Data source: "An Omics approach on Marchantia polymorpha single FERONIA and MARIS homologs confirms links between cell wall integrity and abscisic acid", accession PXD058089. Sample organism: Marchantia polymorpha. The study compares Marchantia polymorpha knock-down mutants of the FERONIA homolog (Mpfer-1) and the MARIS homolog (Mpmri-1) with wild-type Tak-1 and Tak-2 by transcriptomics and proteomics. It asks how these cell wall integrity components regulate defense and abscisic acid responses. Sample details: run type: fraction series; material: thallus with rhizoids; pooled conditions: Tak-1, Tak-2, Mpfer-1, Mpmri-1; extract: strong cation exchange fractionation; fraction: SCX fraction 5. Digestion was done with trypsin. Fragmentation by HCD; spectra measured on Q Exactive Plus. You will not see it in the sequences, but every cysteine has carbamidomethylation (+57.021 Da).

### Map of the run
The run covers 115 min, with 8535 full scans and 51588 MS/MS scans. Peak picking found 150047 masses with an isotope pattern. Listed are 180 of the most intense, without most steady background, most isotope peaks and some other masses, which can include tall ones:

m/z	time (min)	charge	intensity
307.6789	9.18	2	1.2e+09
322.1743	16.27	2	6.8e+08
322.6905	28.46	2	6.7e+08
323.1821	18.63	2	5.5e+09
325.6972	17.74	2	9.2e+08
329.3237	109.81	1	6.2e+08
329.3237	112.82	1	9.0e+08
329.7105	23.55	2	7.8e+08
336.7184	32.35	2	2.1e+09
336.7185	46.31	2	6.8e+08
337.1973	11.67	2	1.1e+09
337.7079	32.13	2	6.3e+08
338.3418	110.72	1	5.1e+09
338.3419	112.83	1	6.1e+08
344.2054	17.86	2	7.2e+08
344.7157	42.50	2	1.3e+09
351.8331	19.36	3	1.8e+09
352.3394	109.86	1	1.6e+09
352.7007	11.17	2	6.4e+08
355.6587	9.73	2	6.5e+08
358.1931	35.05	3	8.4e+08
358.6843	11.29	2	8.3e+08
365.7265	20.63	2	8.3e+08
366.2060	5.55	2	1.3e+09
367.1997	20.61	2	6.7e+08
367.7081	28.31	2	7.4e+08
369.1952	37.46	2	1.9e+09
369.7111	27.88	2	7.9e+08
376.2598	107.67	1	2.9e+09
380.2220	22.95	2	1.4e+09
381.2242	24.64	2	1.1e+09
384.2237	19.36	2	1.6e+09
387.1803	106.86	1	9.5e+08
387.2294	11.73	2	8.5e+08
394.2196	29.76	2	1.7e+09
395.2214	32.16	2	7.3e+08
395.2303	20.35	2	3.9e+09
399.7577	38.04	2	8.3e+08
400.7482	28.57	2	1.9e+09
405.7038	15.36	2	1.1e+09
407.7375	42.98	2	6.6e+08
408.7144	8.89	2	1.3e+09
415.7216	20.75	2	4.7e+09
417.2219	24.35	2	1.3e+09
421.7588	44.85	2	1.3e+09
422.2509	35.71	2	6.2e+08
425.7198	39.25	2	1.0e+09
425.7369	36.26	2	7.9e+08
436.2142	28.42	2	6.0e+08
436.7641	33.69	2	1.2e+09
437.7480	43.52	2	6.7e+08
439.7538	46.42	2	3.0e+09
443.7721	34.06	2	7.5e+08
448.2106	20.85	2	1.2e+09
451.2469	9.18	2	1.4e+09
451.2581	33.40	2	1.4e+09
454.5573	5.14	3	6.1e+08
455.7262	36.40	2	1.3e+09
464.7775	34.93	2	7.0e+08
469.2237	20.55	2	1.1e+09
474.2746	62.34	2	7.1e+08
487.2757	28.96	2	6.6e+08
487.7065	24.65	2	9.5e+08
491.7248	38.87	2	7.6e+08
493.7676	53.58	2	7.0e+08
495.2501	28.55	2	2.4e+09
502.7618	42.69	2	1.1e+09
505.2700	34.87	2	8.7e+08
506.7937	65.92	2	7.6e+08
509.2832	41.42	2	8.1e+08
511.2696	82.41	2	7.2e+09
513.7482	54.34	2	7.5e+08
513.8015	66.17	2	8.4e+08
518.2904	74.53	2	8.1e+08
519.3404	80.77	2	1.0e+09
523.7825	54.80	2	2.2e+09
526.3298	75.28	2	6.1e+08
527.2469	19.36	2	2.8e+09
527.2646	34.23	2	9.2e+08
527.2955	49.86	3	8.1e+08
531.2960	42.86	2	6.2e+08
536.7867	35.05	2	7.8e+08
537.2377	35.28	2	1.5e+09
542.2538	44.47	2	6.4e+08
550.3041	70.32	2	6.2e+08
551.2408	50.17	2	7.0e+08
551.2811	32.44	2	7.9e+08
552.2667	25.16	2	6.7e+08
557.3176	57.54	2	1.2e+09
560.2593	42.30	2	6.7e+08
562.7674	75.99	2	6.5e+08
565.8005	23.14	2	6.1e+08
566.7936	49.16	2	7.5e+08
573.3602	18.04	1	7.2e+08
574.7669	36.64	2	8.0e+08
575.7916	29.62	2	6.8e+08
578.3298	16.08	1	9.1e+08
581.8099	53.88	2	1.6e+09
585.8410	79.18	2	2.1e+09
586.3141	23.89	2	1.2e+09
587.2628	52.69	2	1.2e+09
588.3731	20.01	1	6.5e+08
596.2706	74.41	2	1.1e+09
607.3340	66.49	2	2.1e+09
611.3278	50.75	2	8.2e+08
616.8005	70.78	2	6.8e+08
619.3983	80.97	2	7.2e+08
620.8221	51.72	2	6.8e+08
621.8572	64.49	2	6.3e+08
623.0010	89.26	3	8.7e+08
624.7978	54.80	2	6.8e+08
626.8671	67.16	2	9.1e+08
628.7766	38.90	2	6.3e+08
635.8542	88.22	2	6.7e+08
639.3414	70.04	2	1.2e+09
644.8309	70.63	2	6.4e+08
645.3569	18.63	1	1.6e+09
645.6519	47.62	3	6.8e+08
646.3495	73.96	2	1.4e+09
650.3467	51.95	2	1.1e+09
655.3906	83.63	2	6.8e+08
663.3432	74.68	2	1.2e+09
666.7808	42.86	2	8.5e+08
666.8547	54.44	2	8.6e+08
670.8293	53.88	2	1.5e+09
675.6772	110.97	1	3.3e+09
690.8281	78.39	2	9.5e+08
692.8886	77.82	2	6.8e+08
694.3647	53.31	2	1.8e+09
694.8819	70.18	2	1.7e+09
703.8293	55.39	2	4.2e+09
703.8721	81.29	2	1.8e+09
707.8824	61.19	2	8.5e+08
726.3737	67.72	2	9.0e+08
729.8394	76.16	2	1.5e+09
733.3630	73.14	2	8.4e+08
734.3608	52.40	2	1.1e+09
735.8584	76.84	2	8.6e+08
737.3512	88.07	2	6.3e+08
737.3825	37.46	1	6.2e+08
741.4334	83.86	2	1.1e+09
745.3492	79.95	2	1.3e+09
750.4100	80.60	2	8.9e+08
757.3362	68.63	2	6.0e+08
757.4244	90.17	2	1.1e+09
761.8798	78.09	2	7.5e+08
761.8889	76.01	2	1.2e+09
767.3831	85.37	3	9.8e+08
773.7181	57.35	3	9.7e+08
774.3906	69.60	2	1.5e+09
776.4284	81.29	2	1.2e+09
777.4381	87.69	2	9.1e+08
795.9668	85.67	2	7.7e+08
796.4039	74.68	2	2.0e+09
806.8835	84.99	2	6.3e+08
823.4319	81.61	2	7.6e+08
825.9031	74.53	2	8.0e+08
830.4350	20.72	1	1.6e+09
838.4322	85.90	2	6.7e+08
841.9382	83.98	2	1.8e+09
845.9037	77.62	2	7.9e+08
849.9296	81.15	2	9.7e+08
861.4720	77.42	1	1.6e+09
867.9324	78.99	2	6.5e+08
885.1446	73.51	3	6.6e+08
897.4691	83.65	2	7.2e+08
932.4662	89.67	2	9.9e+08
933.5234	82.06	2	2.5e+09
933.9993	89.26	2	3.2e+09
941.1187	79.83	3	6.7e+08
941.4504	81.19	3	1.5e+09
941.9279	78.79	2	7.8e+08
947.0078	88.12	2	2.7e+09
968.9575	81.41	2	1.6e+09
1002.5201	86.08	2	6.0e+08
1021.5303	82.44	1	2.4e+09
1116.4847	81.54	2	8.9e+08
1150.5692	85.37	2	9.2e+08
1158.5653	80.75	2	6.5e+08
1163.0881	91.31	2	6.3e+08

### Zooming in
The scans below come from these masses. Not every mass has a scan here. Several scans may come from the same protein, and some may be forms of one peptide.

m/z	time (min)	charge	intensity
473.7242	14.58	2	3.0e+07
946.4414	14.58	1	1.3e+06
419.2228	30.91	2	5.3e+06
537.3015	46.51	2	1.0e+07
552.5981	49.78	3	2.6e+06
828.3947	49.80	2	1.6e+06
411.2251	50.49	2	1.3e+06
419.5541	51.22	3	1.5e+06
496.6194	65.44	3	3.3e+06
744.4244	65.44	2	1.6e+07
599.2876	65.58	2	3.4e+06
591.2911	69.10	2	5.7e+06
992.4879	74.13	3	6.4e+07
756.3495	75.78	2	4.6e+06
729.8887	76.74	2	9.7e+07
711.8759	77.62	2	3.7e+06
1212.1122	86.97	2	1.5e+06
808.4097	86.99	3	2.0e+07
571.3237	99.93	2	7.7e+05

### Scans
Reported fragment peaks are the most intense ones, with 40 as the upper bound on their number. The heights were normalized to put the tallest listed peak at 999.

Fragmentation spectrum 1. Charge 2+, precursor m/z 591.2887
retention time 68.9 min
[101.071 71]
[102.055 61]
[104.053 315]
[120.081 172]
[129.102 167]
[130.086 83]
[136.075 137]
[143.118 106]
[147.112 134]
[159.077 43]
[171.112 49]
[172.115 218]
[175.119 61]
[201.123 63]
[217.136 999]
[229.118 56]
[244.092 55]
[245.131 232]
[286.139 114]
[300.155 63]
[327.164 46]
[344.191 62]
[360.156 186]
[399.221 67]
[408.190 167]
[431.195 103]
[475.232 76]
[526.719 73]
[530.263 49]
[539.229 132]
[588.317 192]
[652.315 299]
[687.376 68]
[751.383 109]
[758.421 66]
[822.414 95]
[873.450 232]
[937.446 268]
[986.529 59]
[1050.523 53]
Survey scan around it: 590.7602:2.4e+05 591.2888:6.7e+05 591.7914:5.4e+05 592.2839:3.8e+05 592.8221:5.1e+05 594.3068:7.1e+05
Fragment annotation: y1+ (147.11); y3+ (408.19); y4+ (539.23); y5+ (652.32); y6+ (751.38); y7+ (822.41); y8+ (937.45); y9+ (1050.52); b2+ (245.13); b3+ (360.16); b4+ (431.20); b5+ (530.26); y1-H2O+ (129.10); y1-NH3+ (130.09); y3-CH4SO+ (344.19); y4-CH4SO+ (475.23); y5-CH4SO+ (588.32); y7-CH4SO+ (758.42); y8-CH4SO+ (873.45); y9-CH4SO+ (986.53); a2+ (217.14); int AV-CO (143.12); int AV (171.11); int LD-CO (201.12); int LD (229.12); int DAV (286.14); int LDA (300.16); int LDAV (399.22); imm M (104.05)
First choice: MLDAVLMNM(ox)K, 0.95
From: Enoyl reductase (ER) domain-containing protein (Mp_1g20080, A0AAF6AS50)

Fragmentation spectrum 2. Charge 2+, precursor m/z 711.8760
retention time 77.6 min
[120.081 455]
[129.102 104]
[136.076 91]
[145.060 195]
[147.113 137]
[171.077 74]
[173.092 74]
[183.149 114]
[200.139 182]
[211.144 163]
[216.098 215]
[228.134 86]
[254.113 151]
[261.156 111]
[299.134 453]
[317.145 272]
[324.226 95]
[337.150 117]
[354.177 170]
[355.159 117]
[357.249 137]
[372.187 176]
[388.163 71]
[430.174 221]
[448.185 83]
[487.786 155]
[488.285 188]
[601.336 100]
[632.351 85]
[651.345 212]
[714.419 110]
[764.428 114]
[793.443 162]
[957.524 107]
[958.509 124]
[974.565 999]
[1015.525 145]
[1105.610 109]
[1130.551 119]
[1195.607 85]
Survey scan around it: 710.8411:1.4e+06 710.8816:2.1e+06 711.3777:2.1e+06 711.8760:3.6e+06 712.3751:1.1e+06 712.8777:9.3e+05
Fragment annotation: y1+ (147.11); y2+ (261.16); y4+ (488.29); y5+ (651.35); y6+ (764.43); y8+ (974.57); y8++ (487.79); y9+ (1105.61); b2+ (145.06); b3+ (216.10); b4+ (317.15); b5+ (448.19); y1-H2O+ (129.10); b4-H2O+ (299.13); b5-H2O+ (430.17); int AT (173.09); int PL-CO (183.15); int NI-CO (200.14); int PL (211.14); int NI (228.13); int PLI (324.23); int PLIYN (601.34); int PLIYNI (714.42); imm Y (136.08)
First choice: SGATMPLIYNINK as its M+1 isotope, 0.99
From: Uncharacterized protein (AXG93_1130s1710, A0A176VH68)

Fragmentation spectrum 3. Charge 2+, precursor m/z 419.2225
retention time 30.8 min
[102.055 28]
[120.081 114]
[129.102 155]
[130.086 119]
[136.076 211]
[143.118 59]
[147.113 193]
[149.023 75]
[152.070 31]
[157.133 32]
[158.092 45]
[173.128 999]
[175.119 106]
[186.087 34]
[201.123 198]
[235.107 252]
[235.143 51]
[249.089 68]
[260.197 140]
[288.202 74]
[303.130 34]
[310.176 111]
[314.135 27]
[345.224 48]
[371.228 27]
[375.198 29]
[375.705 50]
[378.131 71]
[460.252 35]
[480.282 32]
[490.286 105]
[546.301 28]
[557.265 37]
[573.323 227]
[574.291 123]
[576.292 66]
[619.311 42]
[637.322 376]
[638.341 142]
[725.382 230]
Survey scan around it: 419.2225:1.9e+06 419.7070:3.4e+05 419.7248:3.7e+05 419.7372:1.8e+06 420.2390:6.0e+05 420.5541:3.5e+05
Fragment annotation: y1+ (147.11); y2+ (260.20); y4+ (490.29); y5+ (637.32); y6++ (375.71); b2+ (201.12); y1-H2O+ (129.10); y1-NH3+ (130.09); y3-H2O+ (371.23); y5-CH4SO+ (573.32); y5-H2O+ (619.31); a2+ (173.13); int M(ox)T (249.09); int M(ox)TE (378.13); imm E (102.06)
First choice: SLM(ox)TELK, 0.99
From: Dienelactone hydrolase domain-containing protein (AXG93_59s1190, A0A176W2I1)

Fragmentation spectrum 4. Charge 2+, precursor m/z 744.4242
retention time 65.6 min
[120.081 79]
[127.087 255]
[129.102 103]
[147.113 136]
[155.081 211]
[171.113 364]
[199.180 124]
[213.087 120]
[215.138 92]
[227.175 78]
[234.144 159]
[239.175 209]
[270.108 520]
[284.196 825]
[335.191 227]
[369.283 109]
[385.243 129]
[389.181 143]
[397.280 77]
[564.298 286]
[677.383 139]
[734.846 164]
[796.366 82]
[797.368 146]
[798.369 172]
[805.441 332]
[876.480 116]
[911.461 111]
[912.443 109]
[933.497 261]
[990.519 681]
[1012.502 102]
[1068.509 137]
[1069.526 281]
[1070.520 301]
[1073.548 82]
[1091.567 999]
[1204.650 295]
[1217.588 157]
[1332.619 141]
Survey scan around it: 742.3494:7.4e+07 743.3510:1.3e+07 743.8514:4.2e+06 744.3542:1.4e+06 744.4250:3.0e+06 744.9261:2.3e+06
Fragment annotation: y1+ (147.11); y2+ (234.14); y3+ (335.19); y6+ (564.30); y7+ (677.38); y9+ (805.44); y10+ (876.48); y11+ (933.50); y12+ (990.52); y13+ (1091.57); y14+ (1204.65); b2+ (171.11); b3+ (284.20); b4+ (397.28); y1-H2O+ (129.10); y13-H2O+ (1073.55); a4+ (369.28); int II-CO (199.18); int IT (215.14); int II (227.18); int IITG (385.24)
First choice: VAIITGGAGAIGTATSK, 0.99
From: Uncharacterized protein (AXG93_1130s1710, A0A176VH68)

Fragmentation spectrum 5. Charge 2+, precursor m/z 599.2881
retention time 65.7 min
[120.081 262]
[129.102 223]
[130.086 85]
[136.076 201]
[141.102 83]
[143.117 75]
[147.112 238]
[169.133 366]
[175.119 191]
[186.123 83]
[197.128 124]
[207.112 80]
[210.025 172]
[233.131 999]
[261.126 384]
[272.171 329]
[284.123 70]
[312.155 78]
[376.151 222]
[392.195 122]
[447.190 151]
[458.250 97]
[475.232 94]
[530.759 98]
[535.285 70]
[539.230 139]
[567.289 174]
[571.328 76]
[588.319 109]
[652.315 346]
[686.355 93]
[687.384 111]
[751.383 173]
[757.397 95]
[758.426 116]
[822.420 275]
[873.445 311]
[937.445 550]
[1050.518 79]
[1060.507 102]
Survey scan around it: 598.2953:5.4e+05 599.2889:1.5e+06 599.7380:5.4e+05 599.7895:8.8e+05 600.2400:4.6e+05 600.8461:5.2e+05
Compared with scan 1, the neutral mass is about 16.00 Da heavier. Recurring here: that scan's y1+, y4+, y5+, y6+, y7+ and y8+. Moved by the same mass: that scan's b2+ to 261.13, b3+ to 376.15, b4+ to 447.19.
Fragment annotation: y1+ (147.11); y3+ (392.20); y4+ (539.23); y5+ (652.32); y6+ (751.38); y7+ (822.42); y8+ (937.45); b2+ (261.13); b3+ (376.15); b4+ (447.19); y1-H2O+ (129.10); y1-NH3+ (130.09); y4-CH4SO+ (475.23); y5-CH4SO+ (588.32); y6-CH4SO+ (687.38); y7-CH4SO+ (758.43); y8-CH4SO+ (873.45); b2-CH4SO+ (197.13); b3-CH4SO+ (312.16); a2+ (233.13); precursor-CH4SO++ (567.29)
First choice: M(ox)LDAVLM(ox)NMK, 0.95
From: Enoyl reductase (ER) domain-containing protein (Mp_1g20080, A0AAF6AS50)

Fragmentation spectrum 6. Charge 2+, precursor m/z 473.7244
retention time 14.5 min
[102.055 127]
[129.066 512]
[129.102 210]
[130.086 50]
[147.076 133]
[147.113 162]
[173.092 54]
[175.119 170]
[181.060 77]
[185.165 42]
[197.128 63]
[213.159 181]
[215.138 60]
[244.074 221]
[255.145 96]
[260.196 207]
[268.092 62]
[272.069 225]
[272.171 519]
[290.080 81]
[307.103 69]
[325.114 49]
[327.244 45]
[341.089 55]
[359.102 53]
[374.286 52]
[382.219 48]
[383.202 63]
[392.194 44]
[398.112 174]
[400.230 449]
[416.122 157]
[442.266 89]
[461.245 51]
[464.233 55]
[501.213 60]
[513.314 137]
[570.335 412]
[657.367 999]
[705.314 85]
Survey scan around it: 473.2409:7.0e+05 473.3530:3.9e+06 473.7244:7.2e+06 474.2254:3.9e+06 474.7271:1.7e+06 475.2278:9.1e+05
Fragment annotation: y1+ (175.12); y2+ (272.17); y3+ (400.23); y4+ (513.31); y5+ (570.34); y6+ (657.37); b2+ (290.08); y2-NH3+ (255.15); y3-H2O+ (382.22); y3-NH3+ (383.20); b2-H2O+ (272.07); b3-H2O+ (359.10); b4-H2O+ (416.12); a1+ (102.06)
First choice: ECSGIQPR, 0.99
From: Ribosomal protein/NADH dehydrogenase domain-containing protein (AXG93_2167s1050, A0A176W6M3)

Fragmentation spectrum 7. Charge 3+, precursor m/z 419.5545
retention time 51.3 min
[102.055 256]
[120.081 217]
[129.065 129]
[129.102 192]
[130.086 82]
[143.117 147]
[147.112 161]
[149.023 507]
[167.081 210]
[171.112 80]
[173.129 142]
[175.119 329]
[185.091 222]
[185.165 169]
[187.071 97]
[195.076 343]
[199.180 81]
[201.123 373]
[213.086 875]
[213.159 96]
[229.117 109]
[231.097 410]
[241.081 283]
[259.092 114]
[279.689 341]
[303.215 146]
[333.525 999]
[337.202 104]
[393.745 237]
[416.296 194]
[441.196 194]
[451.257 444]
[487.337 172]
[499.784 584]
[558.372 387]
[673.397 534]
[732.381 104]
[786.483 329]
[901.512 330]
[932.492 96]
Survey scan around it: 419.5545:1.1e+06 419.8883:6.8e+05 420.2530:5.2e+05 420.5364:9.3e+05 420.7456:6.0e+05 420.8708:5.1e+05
Fragment annotation: y1+ (175.12); y2+ (303.22); y3+ (416.30); y4+ (487.34); y5+ (558.37); y5++ (279.69); y6+ (673.40); y6++ (337.20); y7+ (786.48); y7++ (393.75); y8+ (901.51); y8++ (451.26); y9++ (499.78); y9+++ (333.53); b2+ (259.09); b2-H2O+ (241.08); a1+ (102.06); a2+ (231.10); int PD-CO (185.09); int DA (187.07); int DL-CO (201.12); int PD (213.09); int DL (229.12); int PDLD (441.20)
First choice: EEPDLDAALKR, 0.99
From: Enoyl reductase (ER) domain-containing protein (Mp_1g20080, A0AAF6AS50)

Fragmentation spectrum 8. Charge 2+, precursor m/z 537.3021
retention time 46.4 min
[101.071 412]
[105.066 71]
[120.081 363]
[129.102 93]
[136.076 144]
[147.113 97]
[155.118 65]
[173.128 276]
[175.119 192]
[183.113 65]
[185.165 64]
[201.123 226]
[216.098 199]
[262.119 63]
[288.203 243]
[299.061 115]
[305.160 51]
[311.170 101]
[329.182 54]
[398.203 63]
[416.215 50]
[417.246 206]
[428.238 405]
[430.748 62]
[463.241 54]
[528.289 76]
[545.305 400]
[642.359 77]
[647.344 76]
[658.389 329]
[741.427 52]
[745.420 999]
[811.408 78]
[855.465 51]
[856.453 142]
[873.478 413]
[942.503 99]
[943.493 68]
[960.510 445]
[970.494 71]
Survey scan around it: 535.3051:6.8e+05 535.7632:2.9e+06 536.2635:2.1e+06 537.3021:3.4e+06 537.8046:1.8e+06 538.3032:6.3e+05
Fragment annotation: y1+ (175.12); y2+ (288.20); y3+ (417.25); y4+ (545.31); y5+ (658.39); y6+ (745.42); y7+ (873.48); y8+ (960.51); b2+ (201.12); b3+ (329.18); b4+ (416.22); y7-H2O+ (855.47); y7-NH3+ (856.45); y7-H2O++ (428.24); y8-H2O+ (942.50); y8-NH3+ (943.49); b2-H2O+ (183.11); b3-H2O+ (311.17); b4-H2O+ (398.20); a2+ (173.13); int SQ (216.10); imm Q (101.07)
First choice: LSQSLQELR, 0.99
From: Ribosomal protein/NADH dehydrogenase domain-containing protein (AXG93_2167s1050, A0A176W6M3)

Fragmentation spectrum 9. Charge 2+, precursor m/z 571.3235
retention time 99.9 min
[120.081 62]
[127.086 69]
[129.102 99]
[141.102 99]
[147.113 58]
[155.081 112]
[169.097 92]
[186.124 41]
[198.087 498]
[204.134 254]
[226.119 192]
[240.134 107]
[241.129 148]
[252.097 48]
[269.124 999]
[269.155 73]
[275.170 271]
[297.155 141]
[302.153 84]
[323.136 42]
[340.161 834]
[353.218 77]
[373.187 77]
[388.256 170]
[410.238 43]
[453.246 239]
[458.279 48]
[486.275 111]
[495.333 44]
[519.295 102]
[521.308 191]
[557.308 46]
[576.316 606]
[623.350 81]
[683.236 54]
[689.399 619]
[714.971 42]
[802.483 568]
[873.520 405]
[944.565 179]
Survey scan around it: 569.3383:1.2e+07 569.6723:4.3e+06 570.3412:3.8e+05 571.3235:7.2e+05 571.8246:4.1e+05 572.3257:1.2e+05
Fragment annotation: y1+ (147.11); y2+ (204.13); y3+ (275.17); y4+ (388.26); y5+ (519.30); y6+ (576.32); y7+ (689.40); y8+ (802.48); y9+ (873.52); y10+ (944.57); y11++ (521.31); b2+ (198.09); b3+ (269.12); b4+ (340.16); b5+ (453.25); b7+ (623.35); y1-H2O+ (129.10); y2-H2O+ (186.12); a3+ (241.13); int PA-CO (141.10); int PA (169.10); int PAA (240.13); int IGM (302.15); int PAAL (353.22); int GMLA (373.19)
First choice: (carb)-GPAALIGMLAGK, 0.90
From: Enoyl reductase (ER) domain-containing protein (Mp_1g20080, A0AAF6AS50)

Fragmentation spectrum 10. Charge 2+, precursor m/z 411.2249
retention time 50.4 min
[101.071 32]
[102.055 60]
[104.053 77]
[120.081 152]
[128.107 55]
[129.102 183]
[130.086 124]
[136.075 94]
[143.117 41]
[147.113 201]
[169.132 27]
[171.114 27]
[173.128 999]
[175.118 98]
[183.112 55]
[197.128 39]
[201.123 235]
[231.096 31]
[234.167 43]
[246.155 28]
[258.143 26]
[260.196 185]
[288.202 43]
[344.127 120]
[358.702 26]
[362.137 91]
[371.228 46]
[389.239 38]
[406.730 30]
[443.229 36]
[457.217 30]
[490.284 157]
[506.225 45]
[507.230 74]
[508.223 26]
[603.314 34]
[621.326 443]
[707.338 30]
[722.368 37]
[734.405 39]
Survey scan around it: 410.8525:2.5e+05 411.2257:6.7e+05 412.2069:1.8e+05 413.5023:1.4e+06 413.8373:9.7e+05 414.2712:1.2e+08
Relative to scan 3, this peptide measures about 16.00 Da lighter. Recurring here: scan 3's b2+, y1+, y2+ and y4+. Moved by the same mass: scan 3's y5+ to 621.33.
Fragment annotation: y1+ (147.11); y2+ (260.20); y3+ (389.24); y4+ (490.28); y5+ (621.33); y6+ (734.41); b2+ (201.12); y1-H2O+ (129.10); y1-NH3+ (130.09); y3-H2O+ (371.23); y5-H2O+ (603.31); y6-H2O++ (358.70); b2-H2O+ (183.11); a2+ (173.13); int TE (231.10); int MTE-H2O (344.13); int MTE (362.14); imm E (102.06); imm M (104.05)
First choice: SLMTELK, 0.99
From: Dienelactone hydrolase domain-containing protein (AXG93_59s1190, A0A176W2I1)

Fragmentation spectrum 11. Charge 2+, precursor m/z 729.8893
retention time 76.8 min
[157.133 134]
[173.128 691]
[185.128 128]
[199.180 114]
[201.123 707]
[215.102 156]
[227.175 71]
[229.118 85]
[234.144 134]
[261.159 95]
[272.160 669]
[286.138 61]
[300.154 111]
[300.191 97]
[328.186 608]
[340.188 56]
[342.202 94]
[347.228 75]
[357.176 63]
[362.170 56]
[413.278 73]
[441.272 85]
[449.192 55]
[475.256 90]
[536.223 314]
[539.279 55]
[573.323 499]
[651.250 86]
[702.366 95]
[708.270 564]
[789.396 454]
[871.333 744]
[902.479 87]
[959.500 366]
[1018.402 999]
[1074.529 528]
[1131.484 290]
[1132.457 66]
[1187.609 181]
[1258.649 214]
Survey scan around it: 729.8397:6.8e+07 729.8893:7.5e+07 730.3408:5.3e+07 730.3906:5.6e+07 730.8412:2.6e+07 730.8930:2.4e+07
Fragment annotation: y2+ (234.14); y3+ (347.23); y5+ (573.32); y6+ (702.37); y7+ (789.40); y8+ (902.48); y9+ (959.50); y10+ (1074.53); y11+ (1187.61); y12+ (1258.65); b2+ (201.12); b3+ (272.16); b6-H2O+ (539.28); a2+ (173.13); int IA-CO (157.13); int IA (185.13); int LD (229.12); int LDG (286.14); int ALD (300.15); int PEI (340.19); int ALDG (357.18)
First choice: SIALDGLSEPEISK, 0.99
From: Ribosomal protein/NADH dehydrogenase domain-containing protein (AXG93_2167s1050, A0A176W6M3)

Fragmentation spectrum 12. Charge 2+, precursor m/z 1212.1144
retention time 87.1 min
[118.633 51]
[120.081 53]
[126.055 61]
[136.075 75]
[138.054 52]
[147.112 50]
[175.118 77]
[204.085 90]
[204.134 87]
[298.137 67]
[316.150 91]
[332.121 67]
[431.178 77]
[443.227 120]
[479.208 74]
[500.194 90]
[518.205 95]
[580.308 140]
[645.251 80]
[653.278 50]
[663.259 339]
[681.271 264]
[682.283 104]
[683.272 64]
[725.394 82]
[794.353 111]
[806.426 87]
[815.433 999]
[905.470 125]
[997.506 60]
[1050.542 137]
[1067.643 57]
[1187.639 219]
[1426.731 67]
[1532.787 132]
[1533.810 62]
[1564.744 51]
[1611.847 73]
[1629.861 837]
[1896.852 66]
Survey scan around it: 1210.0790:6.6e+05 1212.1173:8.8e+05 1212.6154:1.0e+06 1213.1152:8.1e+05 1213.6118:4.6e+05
Fragment annotation: y1+ (147.11); y2+ (204.13); y6+ (580.31); y9+ (905.47); y12+ (1187.64); y16+ (1629.86); y16++ (815.43); b3+ (316.15); b4+ (431.18); b5+ (518.21); b6+ (681.27); b7+ (794.35); y16-H2O+ (1611.85); y16-H2O++ (806.43); b3-H2O+ (298.14); b5-H2O+ (500.19); b6-H2O+ (663.26); a6+ (653.28); int PPFT (443.23); imm F (120.08); imm Y (136.08)
First choice: DSLDSYIPPFTPGKPLDGYGVGK, 0.99
From: Enoyl reductase (ER) domain-containing protein (Mp_1g20080, A0AAF6AS50)

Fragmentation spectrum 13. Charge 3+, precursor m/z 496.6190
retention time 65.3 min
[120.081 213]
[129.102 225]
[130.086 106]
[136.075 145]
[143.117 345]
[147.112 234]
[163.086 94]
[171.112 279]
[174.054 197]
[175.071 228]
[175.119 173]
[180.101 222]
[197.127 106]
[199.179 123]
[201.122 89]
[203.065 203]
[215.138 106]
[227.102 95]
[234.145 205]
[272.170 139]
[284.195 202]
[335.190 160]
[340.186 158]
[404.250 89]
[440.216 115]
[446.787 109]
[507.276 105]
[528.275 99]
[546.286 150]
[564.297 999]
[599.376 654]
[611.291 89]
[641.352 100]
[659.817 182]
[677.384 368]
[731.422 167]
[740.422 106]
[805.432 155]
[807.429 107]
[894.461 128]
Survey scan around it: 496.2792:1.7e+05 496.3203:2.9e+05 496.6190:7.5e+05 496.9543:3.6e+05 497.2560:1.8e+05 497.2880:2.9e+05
The same neutral mass as scan 4, at another charge and at about the same time. The peaks in common include that scan's b2+, b3+, y1+, y2+, y3+, y6+, y7+ and y9+.
Fragment annotation: y1+ (147.11); y2+ (234.15); y3+ (335.19); y5+ (507.28); y6+ (564.30); y7+ (677.38); y9+ (805.43); y13++ (546.29); b2+ (171.11); b3+ (284.20); b9+ (740.42); y1-H2O+ (129.10); y1-NH3+ (130.09); a2+ (143.12); int IT-H2O (197.13); int IT (215.14)
First choice: VAIITGGAGAIGTATSK, 0.99
From: Uncharacterized protein (AXG93_1130s1710, A0A176VH68)

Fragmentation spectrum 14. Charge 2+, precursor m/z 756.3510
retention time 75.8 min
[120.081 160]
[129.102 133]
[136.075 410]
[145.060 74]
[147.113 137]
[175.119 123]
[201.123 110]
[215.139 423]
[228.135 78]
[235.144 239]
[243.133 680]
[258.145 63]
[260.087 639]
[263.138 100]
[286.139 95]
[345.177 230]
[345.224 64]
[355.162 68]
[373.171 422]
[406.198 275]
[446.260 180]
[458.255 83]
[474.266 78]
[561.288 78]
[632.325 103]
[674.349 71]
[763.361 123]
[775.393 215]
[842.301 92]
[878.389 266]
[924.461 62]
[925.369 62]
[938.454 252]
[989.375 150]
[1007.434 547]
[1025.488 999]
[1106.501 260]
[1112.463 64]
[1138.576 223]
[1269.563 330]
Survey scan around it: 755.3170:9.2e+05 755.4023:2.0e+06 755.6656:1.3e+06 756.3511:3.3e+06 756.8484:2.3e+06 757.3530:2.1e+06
Fragment annotation: y1+ (147.11); y4+ (446.26); y5+ (561.29); y6+ (632.33); y7+ (763.36); y8+ (878.39); y9+ (1007.43); y10+ (1106.50); y11+ (1269.56); b2+ (243.13); b3+ (406.20); y1-H2O+ (129.10); y2-H2O+ (258.15); a2+ (215.14); int YV-CO (235.14); int YV (263.14); int DGI (286.14); imm Y (136.08)
First choice: LEYVEDMADGIEK, 0.99
From: Enoyl reductase (ER) domain-containing protein (Mp_1g20080, A0AAF6AS50)

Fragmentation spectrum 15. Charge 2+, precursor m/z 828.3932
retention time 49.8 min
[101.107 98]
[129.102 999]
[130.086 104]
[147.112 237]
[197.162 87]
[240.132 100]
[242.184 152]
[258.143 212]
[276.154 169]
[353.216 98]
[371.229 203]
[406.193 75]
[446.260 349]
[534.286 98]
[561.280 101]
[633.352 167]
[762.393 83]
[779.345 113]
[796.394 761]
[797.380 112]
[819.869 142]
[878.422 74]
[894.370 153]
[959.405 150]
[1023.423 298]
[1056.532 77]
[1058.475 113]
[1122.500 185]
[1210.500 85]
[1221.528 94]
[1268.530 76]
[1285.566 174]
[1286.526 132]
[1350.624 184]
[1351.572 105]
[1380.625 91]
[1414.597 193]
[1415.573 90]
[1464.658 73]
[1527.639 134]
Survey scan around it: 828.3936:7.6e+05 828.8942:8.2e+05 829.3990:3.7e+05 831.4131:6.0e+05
Relative to scan 14, this peptide measures about 144.08 Da heavier. Recurring here: that scan's y1+, y4+ and y5+.
Fragment annotation: y1+ (147.11); y2+ (276.15); y4+ (446.26); y5+ (561.28); y7+ (779.35); y8+ (894.37); y9+ (1023.42); y10+ (1122.50); y11+ (1285.57); y12+ (1414.60); b2+ (242.18); b3+ (371.23); b4+ (534.29); b5+ (633.35); b6+ (762.39); b10+ (1210.50); b12+ (1380.63); y1-H2O+ (129.10); y1-NH3+ (130.09); y2-H2O+ (258.14); y11-NH3+ (1268.53); b3-H2O+ (353.22); a1+ (101.11); precursor-CH4SO++ (796.39); precursor-NH3++ (819.87); int LEY (406.19)
First choice: KLEYVEDM(ox)ADGIEK, 0.99
From: Enoyl reductase (ER) domain-containing protein (Mp_1g20080, A0AAF6AS50)

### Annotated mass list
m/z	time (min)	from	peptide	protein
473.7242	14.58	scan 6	ECSGIQPR	Ribosomal protein/NADH dehydrogenase domain-containing protein (A0A176W6M3)
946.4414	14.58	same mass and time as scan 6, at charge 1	ECSGIQPR	Ribosomal protein/NADH dehydrogenase domain-containing protein (A0A176W6M3)
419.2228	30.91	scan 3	SLM(ox)TELK	Dienelactone hydrolase domain-containing protein (A0A176W2I1)
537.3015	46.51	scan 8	LSQSLQELR	Ribosomal protein/NADH dehydrogenase domain-containing protein (A0A176W6M3)
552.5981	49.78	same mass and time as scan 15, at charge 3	KLEYVEDM(ox)ADGIEK	Enoyl reductase (ER) domain-containing protein (A0AAF6AS50)
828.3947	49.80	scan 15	KLEYVEDM(ox)ADGIEK	Enoyl reductase (ER) domain-containing protein (A0AAF6AS50)
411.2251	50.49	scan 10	SLMTELK	Dienelactone hydrolase domain-containing protein (A0A176W2I1)
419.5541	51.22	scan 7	EEPDLDAALKR	Enoyl reductase (ER) domain-containing protein (A0AAF6AS50)
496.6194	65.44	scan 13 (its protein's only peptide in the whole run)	VAIITGGAGAIGTATSK	Uncharacterized protein (A0A176VH68) (rests on one peptide)
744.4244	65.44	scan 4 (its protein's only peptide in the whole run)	VAIITGGAGAIGTATSK	Uncharacterized protein (A0A176VH68) (rests on one peptide)
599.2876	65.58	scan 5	M(ox)LDAVLM(ox)NMK	Enoyl reductase (ER) domain-containing protein (A0AAF6AS50)
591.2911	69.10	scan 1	MLDAVLMNM(ox)K	Enoyl reductase (ER) domain-containing protein (A0AAF6AS50)
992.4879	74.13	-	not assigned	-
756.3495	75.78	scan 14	LEYVEDMADGIEK	Enoyl reductase (ER) domain-containing protein (A0AAF6AS50)
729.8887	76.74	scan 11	SIALDGLSEPEISK	Ribosomal protein/NADH dehydrogenase domain-containing protein (A0A176W6M3)
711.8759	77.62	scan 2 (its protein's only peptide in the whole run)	SGATMPLIYNINK as its M+1 isotope	Uncharacterized protein (A0A176VH68) (rests on one peptide)
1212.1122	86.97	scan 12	DSLDSYIPPFTPGKPLDGYGVGK	Enoyl reductase (ER) domain-containing protein (A0AAF6AS50)
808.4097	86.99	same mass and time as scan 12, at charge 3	DSLDSYIPPFTPGKPLDGYGVGK	Enoyl reductase (ER) domain-containing protein (A0AAF6AS50)
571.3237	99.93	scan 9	(carb)-GPAALIGMLAGK	Enoyl reductase (ER) domain-containing protein (A0AAF6AS50)

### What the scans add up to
- Scans 1, 5, 7, 9, 12, 14 and 15: 6 peptides of Enoyl reductase (ER) domain-containing protein (Mp_1g20080, A0AAF6AS50). These scans cover residues 123-145, 266-276, 293-302 and 364-389 of its 401 residues.
- Scans 2, 4 and 13: 2 peptides of Uncharacterized protein (AXG93_1130s1710, A0A176VH68). These scans cover residues 96-112 and 234-246 of its 361 residues.
- Scans 6, 8 and 11: 3 peptides of Ribosomal protein/NADH dehydrogenase domain-containing protein (AXG93_2167s1050, A0A176W6M3). These scans cover residues 7-15, 52-59 and 71-84 of its 102 residues.